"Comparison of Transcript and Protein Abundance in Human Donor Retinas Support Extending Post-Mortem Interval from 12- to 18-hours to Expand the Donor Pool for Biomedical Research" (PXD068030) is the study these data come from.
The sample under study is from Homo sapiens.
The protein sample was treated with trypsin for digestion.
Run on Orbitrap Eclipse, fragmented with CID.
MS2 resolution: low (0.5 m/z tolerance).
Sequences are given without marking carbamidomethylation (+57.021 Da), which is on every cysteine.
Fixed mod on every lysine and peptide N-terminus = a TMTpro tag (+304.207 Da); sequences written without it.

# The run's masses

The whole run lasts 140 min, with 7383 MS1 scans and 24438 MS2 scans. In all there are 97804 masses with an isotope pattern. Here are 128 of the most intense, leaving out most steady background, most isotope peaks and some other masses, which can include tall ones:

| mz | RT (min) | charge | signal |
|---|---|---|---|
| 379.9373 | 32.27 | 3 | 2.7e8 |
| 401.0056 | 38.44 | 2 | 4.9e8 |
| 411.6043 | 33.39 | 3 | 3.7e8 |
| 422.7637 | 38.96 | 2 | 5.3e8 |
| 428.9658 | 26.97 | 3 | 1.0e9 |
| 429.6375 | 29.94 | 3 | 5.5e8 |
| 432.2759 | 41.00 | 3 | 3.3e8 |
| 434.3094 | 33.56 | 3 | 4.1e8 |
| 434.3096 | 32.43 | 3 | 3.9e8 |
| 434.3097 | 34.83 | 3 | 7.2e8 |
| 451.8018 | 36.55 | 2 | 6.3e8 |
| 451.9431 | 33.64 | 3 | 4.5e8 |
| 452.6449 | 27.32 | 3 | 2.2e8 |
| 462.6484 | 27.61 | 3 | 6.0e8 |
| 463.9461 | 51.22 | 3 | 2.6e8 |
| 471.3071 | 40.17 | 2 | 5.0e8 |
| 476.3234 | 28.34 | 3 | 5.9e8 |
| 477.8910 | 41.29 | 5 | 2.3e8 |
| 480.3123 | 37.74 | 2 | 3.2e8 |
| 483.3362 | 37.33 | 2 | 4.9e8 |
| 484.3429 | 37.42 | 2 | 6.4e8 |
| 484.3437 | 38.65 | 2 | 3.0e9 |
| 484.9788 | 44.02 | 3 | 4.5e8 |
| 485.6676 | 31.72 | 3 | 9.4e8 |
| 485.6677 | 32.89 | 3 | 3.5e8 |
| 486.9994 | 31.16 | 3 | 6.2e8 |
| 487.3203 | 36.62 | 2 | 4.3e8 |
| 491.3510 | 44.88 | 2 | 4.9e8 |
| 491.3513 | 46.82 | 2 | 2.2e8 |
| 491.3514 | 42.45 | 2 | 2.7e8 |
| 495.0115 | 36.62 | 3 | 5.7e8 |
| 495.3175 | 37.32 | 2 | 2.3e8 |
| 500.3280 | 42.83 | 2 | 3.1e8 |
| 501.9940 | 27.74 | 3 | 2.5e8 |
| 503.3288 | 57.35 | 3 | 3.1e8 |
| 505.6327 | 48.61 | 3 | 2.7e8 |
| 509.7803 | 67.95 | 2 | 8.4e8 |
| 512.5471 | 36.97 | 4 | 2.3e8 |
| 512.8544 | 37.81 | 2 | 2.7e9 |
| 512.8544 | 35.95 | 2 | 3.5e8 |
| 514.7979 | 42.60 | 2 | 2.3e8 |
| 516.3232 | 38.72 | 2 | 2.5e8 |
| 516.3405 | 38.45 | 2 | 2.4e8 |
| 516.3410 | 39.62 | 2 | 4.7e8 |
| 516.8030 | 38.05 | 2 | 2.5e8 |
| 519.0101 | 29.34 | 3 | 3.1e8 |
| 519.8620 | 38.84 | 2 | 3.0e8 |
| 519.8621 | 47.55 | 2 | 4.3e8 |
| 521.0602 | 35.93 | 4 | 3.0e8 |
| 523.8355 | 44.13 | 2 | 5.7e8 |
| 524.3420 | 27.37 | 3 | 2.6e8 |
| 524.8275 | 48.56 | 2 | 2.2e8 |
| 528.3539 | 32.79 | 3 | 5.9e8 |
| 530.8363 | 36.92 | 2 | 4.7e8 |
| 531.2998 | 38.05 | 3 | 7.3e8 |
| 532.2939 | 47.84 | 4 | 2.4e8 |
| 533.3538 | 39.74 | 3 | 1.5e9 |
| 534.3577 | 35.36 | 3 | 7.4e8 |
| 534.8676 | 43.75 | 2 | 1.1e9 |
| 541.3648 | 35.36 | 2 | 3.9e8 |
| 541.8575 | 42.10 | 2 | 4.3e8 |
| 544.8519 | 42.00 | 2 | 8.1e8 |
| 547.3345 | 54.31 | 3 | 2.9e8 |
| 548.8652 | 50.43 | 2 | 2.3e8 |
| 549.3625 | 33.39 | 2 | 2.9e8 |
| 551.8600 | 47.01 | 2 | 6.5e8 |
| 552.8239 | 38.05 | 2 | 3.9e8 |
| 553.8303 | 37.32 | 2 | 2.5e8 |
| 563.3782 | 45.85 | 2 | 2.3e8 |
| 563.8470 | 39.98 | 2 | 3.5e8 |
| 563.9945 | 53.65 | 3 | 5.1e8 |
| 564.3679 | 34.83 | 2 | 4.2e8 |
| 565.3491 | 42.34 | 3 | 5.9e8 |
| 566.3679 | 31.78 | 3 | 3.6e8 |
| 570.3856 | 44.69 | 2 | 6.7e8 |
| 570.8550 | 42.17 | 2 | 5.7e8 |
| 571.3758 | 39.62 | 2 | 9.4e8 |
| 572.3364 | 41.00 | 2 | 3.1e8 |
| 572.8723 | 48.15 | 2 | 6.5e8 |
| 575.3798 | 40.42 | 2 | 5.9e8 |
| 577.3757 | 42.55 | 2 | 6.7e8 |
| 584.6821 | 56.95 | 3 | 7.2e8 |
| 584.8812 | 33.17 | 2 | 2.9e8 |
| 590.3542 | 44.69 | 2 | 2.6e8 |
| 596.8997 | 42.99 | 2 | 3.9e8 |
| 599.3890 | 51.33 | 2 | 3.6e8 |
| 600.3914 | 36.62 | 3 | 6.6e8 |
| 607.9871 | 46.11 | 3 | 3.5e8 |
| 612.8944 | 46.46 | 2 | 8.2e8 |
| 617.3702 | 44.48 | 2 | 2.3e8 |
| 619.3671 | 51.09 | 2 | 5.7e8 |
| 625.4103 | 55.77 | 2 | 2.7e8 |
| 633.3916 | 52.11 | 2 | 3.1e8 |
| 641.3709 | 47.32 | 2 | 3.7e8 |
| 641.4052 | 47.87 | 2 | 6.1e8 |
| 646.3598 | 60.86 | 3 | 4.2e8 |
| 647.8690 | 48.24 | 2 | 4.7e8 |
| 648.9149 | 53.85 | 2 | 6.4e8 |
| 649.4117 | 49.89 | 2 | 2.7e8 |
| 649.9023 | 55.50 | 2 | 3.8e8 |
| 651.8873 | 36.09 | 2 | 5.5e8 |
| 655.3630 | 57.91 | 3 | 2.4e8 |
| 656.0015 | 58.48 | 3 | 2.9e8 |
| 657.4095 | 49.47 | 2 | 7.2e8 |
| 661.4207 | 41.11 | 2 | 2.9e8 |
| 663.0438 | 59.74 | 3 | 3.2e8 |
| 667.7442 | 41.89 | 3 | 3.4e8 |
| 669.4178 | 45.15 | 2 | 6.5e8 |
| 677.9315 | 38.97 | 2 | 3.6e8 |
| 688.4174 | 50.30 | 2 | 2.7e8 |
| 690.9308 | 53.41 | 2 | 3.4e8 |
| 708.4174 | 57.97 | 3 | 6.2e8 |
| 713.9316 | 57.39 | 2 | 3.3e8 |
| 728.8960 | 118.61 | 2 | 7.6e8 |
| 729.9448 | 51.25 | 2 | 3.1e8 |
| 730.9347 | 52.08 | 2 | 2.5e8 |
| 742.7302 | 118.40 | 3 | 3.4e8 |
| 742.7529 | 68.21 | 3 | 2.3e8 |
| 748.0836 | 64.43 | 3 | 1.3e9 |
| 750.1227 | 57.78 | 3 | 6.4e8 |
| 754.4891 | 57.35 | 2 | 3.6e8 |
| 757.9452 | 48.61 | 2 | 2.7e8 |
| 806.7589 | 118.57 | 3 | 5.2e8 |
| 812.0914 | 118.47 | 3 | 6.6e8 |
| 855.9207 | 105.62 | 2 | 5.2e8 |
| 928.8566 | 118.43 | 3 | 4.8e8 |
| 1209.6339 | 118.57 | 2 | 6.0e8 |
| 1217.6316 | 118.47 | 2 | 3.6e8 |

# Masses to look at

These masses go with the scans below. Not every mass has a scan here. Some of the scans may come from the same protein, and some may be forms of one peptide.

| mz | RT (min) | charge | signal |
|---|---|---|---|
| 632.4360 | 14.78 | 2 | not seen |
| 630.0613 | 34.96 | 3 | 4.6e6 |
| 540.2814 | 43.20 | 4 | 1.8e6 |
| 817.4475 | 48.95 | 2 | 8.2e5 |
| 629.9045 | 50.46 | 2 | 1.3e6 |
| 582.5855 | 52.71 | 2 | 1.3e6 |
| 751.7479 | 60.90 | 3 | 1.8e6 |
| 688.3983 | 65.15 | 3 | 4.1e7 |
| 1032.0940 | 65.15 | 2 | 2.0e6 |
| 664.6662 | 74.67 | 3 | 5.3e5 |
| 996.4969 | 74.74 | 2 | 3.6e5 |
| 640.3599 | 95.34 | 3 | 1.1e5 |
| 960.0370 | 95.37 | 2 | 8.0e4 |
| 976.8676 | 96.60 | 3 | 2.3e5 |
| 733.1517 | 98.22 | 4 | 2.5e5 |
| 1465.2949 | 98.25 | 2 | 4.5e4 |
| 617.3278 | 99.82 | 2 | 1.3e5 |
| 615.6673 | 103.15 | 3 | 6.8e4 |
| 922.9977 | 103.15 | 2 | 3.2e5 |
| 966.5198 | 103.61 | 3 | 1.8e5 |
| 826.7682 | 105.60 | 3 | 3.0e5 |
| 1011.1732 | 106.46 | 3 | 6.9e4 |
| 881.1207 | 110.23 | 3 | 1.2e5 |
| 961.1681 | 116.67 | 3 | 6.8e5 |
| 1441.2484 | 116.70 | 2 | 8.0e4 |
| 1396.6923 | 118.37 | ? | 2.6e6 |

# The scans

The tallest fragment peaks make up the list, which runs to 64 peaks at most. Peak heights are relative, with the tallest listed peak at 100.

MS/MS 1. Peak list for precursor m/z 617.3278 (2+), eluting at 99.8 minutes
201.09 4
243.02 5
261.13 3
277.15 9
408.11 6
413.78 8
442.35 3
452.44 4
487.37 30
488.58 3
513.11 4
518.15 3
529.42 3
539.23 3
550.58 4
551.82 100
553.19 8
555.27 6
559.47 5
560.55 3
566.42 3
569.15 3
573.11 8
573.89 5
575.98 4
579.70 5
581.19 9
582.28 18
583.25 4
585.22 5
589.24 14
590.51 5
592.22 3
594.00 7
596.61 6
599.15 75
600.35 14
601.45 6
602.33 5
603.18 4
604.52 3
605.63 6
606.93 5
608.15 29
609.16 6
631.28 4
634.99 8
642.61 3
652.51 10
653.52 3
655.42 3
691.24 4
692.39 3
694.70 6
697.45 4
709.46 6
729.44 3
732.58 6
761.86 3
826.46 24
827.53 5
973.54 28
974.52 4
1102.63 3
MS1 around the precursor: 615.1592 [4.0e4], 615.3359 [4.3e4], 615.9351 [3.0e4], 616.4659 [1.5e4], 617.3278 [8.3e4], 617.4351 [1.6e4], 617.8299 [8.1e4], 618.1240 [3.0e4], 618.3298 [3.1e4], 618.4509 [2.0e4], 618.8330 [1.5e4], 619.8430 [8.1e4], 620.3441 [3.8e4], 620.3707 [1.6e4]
What each peak is:
261.13	y2
555.27	y4
652.51	y5
582.28	b2
826.46	b4
973.54	b5
1102.63	b6
608.15	p-H2O^2
583.25	b2+i
653.52	y5+i
827.53	b4+i
974.52	b5+i
Suggested sequence: YNPFFEL (very strong)

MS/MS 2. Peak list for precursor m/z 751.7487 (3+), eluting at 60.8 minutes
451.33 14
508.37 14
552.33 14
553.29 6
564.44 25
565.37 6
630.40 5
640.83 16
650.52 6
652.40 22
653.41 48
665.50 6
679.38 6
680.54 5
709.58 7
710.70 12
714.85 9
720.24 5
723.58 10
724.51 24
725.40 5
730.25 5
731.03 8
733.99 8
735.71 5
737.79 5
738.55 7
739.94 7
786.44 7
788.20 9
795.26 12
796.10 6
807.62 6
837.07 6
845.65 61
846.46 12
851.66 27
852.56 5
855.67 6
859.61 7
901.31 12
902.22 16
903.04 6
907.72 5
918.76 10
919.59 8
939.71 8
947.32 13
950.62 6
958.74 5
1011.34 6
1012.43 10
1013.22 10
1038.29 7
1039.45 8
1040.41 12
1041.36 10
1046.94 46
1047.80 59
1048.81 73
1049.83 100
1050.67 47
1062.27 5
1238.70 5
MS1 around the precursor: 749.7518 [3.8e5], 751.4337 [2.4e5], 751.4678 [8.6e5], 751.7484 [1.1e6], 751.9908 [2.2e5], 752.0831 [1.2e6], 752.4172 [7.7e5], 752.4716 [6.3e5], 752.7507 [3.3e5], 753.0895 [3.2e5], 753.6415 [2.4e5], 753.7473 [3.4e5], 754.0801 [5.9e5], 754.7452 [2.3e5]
What each peak is:
451.33	y1
564.44	y2
679.38	y3
807.62	y4
1238.70	y8
859.61	y12^2
939.71	y13^2
650.52	b9^2
788.20	b11^2
845.65	b12^2
902.22	b13^2
714.85	b10-H2O^2
508.37	b6^2 or a2
565.37	y2+i
Suggested sequence: ACPRPEGLNFQDLK (very strong)

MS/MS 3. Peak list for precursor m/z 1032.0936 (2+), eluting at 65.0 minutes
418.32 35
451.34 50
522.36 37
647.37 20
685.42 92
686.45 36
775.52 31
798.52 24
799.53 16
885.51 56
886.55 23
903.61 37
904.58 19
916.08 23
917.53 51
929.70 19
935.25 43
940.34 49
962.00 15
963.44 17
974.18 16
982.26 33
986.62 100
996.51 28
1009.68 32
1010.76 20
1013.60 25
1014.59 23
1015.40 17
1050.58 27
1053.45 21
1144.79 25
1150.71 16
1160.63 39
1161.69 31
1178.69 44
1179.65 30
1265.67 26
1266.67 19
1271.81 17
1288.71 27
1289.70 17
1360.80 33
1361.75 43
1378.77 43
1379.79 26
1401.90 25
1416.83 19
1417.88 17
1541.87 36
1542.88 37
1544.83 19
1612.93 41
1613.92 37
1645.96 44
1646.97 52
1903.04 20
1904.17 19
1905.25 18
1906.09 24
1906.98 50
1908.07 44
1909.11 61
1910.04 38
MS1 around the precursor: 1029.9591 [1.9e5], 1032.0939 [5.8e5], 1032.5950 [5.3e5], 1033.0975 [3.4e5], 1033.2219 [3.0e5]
What each peak is:
451.34	y1
522.36	y2
685.42	y3
798.52	y4
885.51	y5
1013.60	y6
1160.63	y7
1288.71	y8
1416.83	y9
1544.83	y10
1645.96	y11
418.32	b1
647.37	b3
775.52	b4
903.61	b5
1050.58	b6
1178.69	b7
1265.67	b8
1378.77	b9
1541.87	b10
1612.93	b11
996.51	y6-NH3
1271.81	y8-NH3
1360.80	b9-H2O
1361.75	b9-NH3
1150.71	a7
686.45	y3+i
904.58	b5+i
1161.69	y7+i
1179.65	b7+i
1266.67	b8+i
1289.70	y8+i
1379.79	b9+i
1417.88	y9+i
1542.88	b10+i
1613.92	b11+i
1646.97	y11+i
Suggested sequence: ITQQQFQSIYAK (very strong)

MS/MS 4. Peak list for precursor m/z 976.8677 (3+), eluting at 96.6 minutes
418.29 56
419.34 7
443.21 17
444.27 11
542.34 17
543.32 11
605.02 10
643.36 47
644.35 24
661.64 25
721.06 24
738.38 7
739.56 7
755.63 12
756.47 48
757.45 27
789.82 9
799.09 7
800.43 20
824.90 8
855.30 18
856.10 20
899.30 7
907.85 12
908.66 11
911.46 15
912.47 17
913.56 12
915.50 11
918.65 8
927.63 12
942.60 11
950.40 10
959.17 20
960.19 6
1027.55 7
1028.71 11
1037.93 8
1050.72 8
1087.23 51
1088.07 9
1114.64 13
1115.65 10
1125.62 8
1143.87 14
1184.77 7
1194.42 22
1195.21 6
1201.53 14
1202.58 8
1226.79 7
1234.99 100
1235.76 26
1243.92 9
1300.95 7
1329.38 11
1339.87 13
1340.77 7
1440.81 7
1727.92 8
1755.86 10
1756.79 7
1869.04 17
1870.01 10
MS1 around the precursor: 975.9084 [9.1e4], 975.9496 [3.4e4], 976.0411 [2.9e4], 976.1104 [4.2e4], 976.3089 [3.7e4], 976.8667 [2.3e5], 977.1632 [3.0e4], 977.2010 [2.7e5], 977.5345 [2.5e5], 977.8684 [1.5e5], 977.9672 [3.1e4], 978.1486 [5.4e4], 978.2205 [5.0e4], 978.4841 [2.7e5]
What each peak is:
443.21	y4
542.34	y5
643.36	y6
756.47	y7
912.47	y9
1027.55	y10
1201.53	y12
959.17	y19^2
418.29	b1
800.43	b5
915.50	b6
1125.62	b8
1226.79	b9
1339.87	b10
1440.81	b11
721.06	b11^2
1727.92	b14
907.85	b15^2
1037.93	b18^2
1087.23	b19^2
1143.87	b20^2
1194.42	b21^2
1243.92	b22^2
1300.95	b23^2
1329.38	b24^2
738.38	y7-H2O
799.09	b13-H2O^2
942.60	b16-H2O^2
1028.71	b18-H2O^2
1234.99	b22-H2O^2
1114.64	y11 or y22^2
419.34	b1+i
644.35	y6+i
757.45	y7+i
913.56	y9+i
1202.58	y12+i
1340.77	b10+i
Suggested sequence: IPADVDPLTITSSLSSDGVLTVNGPR (very strong)

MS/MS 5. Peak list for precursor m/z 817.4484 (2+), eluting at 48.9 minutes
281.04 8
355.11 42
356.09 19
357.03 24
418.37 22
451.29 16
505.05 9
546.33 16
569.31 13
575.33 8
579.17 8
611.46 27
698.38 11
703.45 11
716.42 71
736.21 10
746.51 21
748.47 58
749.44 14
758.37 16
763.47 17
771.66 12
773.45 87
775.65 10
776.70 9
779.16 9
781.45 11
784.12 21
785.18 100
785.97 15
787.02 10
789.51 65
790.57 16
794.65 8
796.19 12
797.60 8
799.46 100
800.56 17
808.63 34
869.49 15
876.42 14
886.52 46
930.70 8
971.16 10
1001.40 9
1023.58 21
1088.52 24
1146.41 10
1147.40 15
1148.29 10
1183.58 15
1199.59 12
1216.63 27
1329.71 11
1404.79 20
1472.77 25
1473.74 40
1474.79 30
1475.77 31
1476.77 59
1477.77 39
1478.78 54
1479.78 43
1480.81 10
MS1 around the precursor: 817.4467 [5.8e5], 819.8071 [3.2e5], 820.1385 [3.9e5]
What each peak is:
451.29	y1
611.46	y2
758.37	y3
886.52	y4
1001.40	y5
1088.52	y6
1216.63	y7
418.37	b1
546.33	b2
748.47	b4
876.42	b5
1023.58	b6
1183.58	b7
869.49	y4-NH3
1199.59	y7-NH3
808.63	p-H2O^2
749.44	b4+i
Suggested sequence: LQSDQFCK (very strong)

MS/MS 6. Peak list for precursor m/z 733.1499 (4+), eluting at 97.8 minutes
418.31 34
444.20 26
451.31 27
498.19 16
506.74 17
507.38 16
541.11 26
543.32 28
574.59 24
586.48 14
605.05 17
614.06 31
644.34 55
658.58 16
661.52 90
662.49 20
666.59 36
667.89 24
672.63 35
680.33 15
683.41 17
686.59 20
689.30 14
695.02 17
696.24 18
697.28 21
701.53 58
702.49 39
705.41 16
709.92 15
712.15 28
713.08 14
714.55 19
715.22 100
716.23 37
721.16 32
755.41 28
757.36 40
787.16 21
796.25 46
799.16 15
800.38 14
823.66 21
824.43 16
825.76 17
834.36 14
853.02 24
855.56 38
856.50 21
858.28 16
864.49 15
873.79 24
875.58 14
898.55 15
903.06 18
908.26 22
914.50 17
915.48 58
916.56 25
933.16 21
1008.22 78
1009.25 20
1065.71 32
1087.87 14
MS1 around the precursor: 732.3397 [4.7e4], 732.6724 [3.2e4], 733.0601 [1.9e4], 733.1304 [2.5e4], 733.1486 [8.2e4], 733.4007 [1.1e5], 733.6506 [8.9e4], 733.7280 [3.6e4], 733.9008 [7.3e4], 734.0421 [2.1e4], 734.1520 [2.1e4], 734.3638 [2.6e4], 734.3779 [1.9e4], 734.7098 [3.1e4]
Against scan 4, the neutral mass is about 0.99 Da heavier. The peaks in common include scan 4's b1, b6 and b15^2.
What each peak is:
444.20	y4
543.32	y5
644.34	y6
757.36	y7
856.50	y8
658.58	y13^2
796.25	y16^2
903.06	y18^2
1008.22	y20^2
1065.71	y21^2
418.31	b1
586.48	b3
915.48	b6
864.49	b14^2
908.26	b15^2
683.41	b4-H2O
855.56	b14-H2O^2
701.53	b4 or y14^2
916.56	b6+i
Suggested sequence: IPADVDPLTITSSLSSDGVLTVN[Deamidated]GPR (strong)

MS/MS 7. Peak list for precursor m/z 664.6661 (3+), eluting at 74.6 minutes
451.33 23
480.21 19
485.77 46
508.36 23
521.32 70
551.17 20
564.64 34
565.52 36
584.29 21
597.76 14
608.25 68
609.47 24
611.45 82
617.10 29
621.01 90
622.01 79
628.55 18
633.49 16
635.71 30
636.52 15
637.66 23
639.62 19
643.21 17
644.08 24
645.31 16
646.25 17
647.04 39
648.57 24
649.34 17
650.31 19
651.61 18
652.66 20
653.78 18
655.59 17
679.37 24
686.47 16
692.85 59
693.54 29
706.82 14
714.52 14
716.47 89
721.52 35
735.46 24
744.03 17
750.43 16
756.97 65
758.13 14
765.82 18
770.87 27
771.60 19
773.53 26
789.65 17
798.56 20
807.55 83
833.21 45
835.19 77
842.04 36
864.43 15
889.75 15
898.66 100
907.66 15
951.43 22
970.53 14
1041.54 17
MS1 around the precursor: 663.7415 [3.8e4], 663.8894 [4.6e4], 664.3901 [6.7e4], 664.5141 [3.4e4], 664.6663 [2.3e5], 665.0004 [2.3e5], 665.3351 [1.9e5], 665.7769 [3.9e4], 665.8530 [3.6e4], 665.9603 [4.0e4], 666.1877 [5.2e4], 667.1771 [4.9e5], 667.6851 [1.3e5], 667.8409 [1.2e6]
What each peak is:
480.21	y4
551.17	y5
608.25	y6
679.37	y7
750.43	y8
864.43	y10
951.43	y11
686.47	b3
970.53	b6
1041.54	b7
692.85	b12^2
721.52	b13^2
756.97	b14^2
907.66	b17^2
842.04	b16-H2O^2
898.66	b17-H2O^2
807.55	b15^2 or y9
Suggested sequence: YFAGNLASGGAAGATSLC (strong)

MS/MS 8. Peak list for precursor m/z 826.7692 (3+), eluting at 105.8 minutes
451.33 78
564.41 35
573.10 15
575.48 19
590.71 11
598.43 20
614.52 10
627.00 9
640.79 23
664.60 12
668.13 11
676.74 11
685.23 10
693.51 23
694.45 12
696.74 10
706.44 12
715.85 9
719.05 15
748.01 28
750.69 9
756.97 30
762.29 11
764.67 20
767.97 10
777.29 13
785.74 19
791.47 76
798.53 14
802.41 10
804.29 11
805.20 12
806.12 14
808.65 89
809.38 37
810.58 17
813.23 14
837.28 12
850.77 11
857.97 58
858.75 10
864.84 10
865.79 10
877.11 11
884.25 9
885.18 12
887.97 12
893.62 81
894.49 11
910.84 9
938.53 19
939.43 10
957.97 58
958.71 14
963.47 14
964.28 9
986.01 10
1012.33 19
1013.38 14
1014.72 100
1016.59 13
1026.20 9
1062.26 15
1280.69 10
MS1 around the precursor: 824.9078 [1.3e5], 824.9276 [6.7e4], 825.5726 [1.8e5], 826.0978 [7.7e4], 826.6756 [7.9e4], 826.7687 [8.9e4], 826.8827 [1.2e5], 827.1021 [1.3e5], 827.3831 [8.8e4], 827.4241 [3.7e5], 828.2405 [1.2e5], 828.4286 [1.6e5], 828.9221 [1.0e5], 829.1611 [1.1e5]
What each peak is:
451.33	y1
564.41	y2
693.51	y3
1280.69	b9
640.79	b9^2
756.97	b11^2
857.97	b13^2
893.62	b14^2
957.97	b15^2
1014.72	b16^2
706.44	b4 or b10^2
694.45	y3+i
Suggested sequence: N[Deamidated]ATNVEQAFMTMAAEIK (weak) / NATN[Deamidated]VEQAFMTMAAEIK (very weak)
Positional isomers that this scan does not fully resolve.

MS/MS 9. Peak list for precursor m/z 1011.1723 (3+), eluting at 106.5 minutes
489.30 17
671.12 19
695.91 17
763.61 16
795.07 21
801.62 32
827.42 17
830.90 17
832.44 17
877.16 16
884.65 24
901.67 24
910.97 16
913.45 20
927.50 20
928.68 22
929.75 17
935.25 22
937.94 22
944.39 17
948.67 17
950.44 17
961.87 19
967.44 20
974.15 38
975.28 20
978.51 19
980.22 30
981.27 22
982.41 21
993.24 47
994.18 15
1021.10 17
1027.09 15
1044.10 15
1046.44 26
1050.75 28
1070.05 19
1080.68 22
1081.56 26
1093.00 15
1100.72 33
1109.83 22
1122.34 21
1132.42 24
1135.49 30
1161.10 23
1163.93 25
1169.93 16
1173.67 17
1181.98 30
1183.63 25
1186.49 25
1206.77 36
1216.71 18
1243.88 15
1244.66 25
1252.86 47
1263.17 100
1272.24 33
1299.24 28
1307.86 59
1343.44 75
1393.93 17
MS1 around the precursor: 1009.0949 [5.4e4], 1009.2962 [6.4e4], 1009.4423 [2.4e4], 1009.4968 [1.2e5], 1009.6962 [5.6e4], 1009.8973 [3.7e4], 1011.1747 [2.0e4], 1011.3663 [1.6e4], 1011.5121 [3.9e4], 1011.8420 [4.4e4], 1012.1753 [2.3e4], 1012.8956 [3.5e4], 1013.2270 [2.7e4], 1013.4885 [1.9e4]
What each peak is:
489.30	y5
832.44	y8
1173.67	y11
1244.66	y12
927.50	b5
1186.49	b8
801.62	b12^2
1100.72	b18^2
1272.24	b21^2
1307.86	b22^2
1343.44	b23^2
1393.93	b24^2
913.45	y9-H2O
1206.77	b20-H2O^2
1263.17	b21-H2O^2
Suggested sequence: SCLYVGMASDNVDAAELVETIAATAR (strong)

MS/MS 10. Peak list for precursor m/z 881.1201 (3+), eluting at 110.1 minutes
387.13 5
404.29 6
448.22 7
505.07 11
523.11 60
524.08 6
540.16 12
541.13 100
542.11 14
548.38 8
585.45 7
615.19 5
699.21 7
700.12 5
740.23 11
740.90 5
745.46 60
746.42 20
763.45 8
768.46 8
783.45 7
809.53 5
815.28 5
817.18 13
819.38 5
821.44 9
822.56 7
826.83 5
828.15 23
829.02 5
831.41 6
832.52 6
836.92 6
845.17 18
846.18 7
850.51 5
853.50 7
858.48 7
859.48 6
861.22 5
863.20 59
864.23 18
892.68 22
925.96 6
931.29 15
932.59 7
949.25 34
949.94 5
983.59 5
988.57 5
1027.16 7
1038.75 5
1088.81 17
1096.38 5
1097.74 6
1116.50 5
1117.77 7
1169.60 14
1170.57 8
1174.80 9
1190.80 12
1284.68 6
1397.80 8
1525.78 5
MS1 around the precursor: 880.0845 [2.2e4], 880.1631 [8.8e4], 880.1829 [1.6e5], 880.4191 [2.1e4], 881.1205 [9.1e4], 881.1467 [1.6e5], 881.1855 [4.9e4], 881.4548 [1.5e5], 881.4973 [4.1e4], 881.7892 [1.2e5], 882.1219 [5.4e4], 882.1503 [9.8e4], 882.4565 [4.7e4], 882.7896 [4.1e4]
What each peak is:
448.22	y3
745.46	y6
858.48	y7
1116.50	y9
404.29	b1
809.53	b4
1169.60	b7
1284.68	b8
1397.80	b9
1525.78	b10
763.45	b10^2
828.15	b11^2
892.68	b12^2
949.25	b13^2
1097.74	b16^2
1190.80	b17^2
988.57	b14-H2O^2
1088.81	b16-H2O^2
523.11	a2
746.42	y6+i
1170.57	b7+i
Suggested sequence: VFEEFNVDLQEELPSLWSR (very strong)

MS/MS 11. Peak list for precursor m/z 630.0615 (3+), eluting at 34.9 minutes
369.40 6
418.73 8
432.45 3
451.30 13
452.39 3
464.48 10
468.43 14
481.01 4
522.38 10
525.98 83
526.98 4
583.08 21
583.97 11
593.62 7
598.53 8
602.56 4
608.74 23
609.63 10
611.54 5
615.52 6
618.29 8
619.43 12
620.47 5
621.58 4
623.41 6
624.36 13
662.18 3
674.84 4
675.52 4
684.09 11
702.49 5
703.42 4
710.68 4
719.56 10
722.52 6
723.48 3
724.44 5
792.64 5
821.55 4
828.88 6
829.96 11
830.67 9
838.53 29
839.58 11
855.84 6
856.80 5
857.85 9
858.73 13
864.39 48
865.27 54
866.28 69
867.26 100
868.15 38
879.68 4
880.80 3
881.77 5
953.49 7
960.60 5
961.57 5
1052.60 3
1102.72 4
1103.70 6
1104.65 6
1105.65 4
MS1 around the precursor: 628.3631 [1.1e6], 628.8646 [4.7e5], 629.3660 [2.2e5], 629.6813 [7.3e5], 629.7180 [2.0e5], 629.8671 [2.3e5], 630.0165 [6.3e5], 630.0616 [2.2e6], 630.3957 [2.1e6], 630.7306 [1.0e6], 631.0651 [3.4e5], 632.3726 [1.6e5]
What each peak is:
451.30	y1
522.38	y2
623.41	y3
724.44	y4
838.53	y5
953.49	y6
1052.60	y7
525.98	b4^2
583.08	b5^2
684.09	b7^2
719.56	b8^2
468.43	b3^2 or y6-H2O^2
452.39	y1+i
839.58	y5+i
Suggested sequence: KVVDNTTAK (very strong)

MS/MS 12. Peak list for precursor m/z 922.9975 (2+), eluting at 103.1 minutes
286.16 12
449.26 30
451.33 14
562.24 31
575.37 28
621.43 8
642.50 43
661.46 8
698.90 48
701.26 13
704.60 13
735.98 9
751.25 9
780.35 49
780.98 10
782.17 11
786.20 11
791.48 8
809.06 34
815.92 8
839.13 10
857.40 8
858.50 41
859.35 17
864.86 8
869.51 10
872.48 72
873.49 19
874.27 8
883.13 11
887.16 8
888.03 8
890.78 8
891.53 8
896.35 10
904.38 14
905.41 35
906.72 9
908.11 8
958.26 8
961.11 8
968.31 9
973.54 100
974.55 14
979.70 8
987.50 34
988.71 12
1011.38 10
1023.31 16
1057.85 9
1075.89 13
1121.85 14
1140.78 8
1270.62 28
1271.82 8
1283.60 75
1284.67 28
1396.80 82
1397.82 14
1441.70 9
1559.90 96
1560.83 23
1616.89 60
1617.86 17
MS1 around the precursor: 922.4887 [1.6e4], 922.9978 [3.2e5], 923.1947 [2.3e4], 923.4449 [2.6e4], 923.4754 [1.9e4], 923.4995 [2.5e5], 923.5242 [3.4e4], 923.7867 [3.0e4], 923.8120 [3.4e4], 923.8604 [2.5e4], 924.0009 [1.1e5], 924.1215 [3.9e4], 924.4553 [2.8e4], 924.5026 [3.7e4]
What each peak is:
286.16	y3
449.26	y4
562.24	y5
661.46	y6
872.48	y8
987.50	y9
1270.62	y11
1441.70	y13
575.37	b3
858.50	b5
973.54	b6
1283.60	b9
1396.80	b10
1559.90	b11
1616.89	b12
859.35	b5+i
873.49	y8+i
974.55	b6+i
1271.82	y11+i
1284.67	b9+i
1397.82	b10+i
1560.83	b11+i
1617.86	b12+i
Suggested sequence: VGNPWDPNVLYGPL (very strong)

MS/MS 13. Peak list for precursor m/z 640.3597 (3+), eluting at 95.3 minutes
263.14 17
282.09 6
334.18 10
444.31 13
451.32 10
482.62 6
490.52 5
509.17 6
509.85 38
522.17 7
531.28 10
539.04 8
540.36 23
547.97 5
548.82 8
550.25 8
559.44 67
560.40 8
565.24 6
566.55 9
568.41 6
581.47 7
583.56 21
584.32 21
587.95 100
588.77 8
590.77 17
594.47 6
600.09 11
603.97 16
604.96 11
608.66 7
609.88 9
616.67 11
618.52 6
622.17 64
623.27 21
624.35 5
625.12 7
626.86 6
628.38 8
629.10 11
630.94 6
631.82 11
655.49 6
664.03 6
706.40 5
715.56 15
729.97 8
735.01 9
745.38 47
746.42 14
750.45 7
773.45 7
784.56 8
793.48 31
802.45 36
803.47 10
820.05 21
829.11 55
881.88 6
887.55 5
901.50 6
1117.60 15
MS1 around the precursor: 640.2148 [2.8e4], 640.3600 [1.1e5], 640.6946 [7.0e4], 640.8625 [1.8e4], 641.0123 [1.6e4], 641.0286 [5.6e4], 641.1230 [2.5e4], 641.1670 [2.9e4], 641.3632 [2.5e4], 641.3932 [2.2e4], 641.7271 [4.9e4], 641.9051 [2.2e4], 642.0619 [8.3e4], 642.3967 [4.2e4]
What each peak is:
263.14	y2
334.18	y3
745.38	y8
802.45	y9
901.50	y10
887.55	b6
509.85	b7^2
1117.60	b8
559.44	b8^2
587.95	b9^2
715.56	b12^2
793.48	b14^2
829.11	b15^2
706.40	b12-H2O^2
735.01	b13-H2O^2
784.56	b14-H2O^2
820.05	b15-H2O^2
746.42	y8+i
803.47	y9+i
Suggested sequence: ATTPVIMVGPGTGVAPF (strong)

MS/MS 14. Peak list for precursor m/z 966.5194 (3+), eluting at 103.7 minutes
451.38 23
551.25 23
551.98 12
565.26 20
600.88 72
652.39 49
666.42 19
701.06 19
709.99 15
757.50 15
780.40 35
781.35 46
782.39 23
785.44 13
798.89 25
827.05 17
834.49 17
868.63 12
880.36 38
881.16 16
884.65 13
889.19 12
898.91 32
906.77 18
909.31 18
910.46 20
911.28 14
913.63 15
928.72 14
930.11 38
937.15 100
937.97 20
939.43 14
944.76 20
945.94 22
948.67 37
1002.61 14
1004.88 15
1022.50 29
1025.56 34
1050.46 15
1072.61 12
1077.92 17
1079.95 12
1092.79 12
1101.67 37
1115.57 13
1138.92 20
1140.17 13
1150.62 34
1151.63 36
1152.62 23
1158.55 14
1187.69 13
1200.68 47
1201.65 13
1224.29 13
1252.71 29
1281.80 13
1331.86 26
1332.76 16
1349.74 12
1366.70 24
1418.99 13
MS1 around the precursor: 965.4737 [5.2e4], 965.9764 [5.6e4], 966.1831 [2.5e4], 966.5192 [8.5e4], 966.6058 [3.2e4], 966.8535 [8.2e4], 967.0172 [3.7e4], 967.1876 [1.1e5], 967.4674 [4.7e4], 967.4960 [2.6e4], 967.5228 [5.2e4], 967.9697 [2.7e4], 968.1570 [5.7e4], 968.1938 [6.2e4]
What each peak is:
451.38	y1
565.26	y2
652.39	y3
781.35	y4
910.46	y5
1025.56	y6
1252.71	y8
1366.70	y9
898.91	y13^2
948.67	y14^2
1002.61	b7
1101.67	b8
1200.68	b9
600.88	b9^2
1331.86	b10
666.42	b10^2
709.99	b11^2
880.36	b14^2
937.15	b15^2
1224.29	b20^2
701.06	b11-H2O^2
757.50	b12-H2O^2 or b5-NH3
782.39	y4+i
911.28	y5+i
1201.65	b9+i
1332.76	b10+i
Suggested sequence: ILGADLDVVMSLNNLDEESNK (very strong)

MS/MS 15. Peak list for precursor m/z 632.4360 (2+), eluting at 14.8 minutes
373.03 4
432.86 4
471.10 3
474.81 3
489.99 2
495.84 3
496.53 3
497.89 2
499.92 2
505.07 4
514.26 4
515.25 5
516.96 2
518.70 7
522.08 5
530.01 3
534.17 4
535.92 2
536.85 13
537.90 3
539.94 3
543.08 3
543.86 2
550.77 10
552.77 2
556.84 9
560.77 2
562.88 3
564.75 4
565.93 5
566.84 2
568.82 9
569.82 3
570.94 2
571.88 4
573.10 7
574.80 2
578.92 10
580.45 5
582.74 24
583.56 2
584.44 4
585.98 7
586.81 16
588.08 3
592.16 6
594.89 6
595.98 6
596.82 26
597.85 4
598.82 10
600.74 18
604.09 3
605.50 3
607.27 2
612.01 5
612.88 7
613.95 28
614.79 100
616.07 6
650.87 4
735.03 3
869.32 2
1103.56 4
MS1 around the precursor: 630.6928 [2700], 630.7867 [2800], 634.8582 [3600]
What each peak is: none
Suggested sequence: no reliable match

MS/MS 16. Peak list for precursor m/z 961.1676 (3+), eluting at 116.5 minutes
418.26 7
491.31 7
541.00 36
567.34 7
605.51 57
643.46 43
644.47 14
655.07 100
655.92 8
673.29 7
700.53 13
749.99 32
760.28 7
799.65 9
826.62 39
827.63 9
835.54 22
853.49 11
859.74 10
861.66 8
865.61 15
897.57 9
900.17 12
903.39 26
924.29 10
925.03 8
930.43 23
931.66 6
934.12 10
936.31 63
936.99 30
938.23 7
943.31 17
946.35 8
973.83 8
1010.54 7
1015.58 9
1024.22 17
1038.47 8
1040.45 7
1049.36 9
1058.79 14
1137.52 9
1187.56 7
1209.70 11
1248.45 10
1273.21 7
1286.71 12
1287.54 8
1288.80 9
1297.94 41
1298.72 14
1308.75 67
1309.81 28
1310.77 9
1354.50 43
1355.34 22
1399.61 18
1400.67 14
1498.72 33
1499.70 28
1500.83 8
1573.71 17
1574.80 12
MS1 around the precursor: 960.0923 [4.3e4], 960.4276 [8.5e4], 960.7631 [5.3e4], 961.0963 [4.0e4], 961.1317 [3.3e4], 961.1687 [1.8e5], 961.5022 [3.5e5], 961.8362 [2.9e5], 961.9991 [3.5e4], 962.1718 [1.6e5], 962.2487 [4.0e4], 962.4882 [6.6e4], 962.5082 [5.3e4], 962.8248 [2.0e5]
What each peak is:
936.31	y9
1573.71	y14
418.26	b1
643.46	b4
853.49	b6
541.00	b8^2
1209.70	b9
605.51	b9^2
1308.75	b10
655.07	b10^2
900.17	b14^2
973.83	b15^2
1024.22	b16^2
1248.45	b20^2
1297.94	b21^2
1354.50	b22^2
826.62	b13-H2O^2
1058.79	b17-H2O^2
1288.80	b21-H2O^2
835.54	b6-H2O or b13^2
644.47	b4+i
1309.81	b10+i
1574.80	y14+i
Suggested sequence: LGPAPLNLEVPTYEFTSDDMVIVG (strong)

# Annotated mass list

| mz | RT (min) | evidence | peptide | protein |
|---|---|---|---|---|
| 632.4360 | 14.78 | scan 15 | no label | - |
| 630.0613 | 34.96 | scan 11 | KVVDNTTAK | RAB1B (or a close relative) |
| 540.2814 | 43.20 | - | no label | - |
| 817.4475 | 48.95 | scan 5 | LQSDQFCK | GSTM3 |
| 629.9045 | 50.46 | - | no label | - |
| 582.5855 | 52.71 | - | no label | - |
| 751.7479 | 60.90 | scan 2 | ACPRPEGLNFQDLK | RPA2 |
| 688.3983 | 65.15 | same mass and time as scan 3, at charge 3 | ITQQQFQSIYAK | RCVRN |
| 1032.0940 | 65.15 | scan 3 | ITQQQFQSIYAK | RCVRN |
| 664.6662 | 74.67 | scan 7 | YFAGNLASGGAAGATSLC | SLC25A4 (or a close relative) |
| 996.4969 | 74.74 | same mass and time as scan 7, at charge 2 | YFAGNLASGGAAGATSLC | SLC25A4 (or a close relative) |
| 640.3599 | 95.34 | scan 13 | ATTPVIMVGPGTGVAPF | POR |
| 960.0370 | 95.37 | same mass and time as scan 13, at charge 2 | ATTPVIMVGPGTGVAPF | POR |
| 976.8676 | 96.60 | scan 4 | IPADVDPLTITSSLSSDGVLTVNGPR | CRYAB |
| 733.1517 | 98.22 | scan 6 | IPADVDPLTITSSLSSDGVLTVN[Deamidated]GPR | CRYAB |
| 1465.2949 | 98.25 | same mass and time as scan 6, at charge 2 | IPADVDPLTITSSLSSDGVLTVN[Deamidated]GPR | CRYAB |
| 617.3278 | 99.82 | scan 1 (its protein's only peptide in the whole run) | YNPFFEL | BLTP3A (rests on one peptide) |
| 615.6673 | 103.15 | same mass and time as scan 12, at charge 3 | VGNPWDPNVLYGPL | ALDH7A1 |
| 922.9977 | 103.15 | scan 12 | VGNPWDPNVLYGPL | ALDH7A1 |
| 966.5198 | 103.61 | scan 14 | ILGADLDVVMSLNNLDEESNK | POR |
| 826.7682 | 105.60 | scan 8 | N[Deamidated]ATNVEQAFMTMAAEIK (site uncertain) | RAB1B (or a close relative) |
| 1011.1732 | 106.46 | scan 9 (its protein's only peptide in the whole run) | SCLYVGMASDNVDAAELVETIAATAR | PDXDC1 (rests on one peptide) |
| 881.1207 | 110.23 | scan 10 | VFEEFNVDLQEELPSLWSR | AMPH |
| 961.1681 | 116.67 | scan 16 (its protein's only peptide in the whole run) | LGPAPLNLEVPTYEFTSDDMVIVG | UQCRFS1 (rests on one peptide) |
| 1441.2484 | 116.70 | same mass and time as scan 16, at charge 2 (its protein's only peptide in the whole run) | LGPAPLNLEVPTYEFTSDDMVIVG | UQCRFS1 (rests on one peptide) |
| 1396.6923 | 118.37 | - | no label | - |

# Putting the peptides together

- Scans 8 and 11: 2 peptides of Ras-related protein Rab-1B (RAB1B, Q9H0U4). These scans cover residues 129-137 and 154-170 of its 201 residues. Each could also come from a close relative.
- Scans 13 and 14: 2 peptides of NADPH--cytochrome P450 reductase (POR, P16435). These scans cover residues 337-357 and 524-540 of its 677 residues.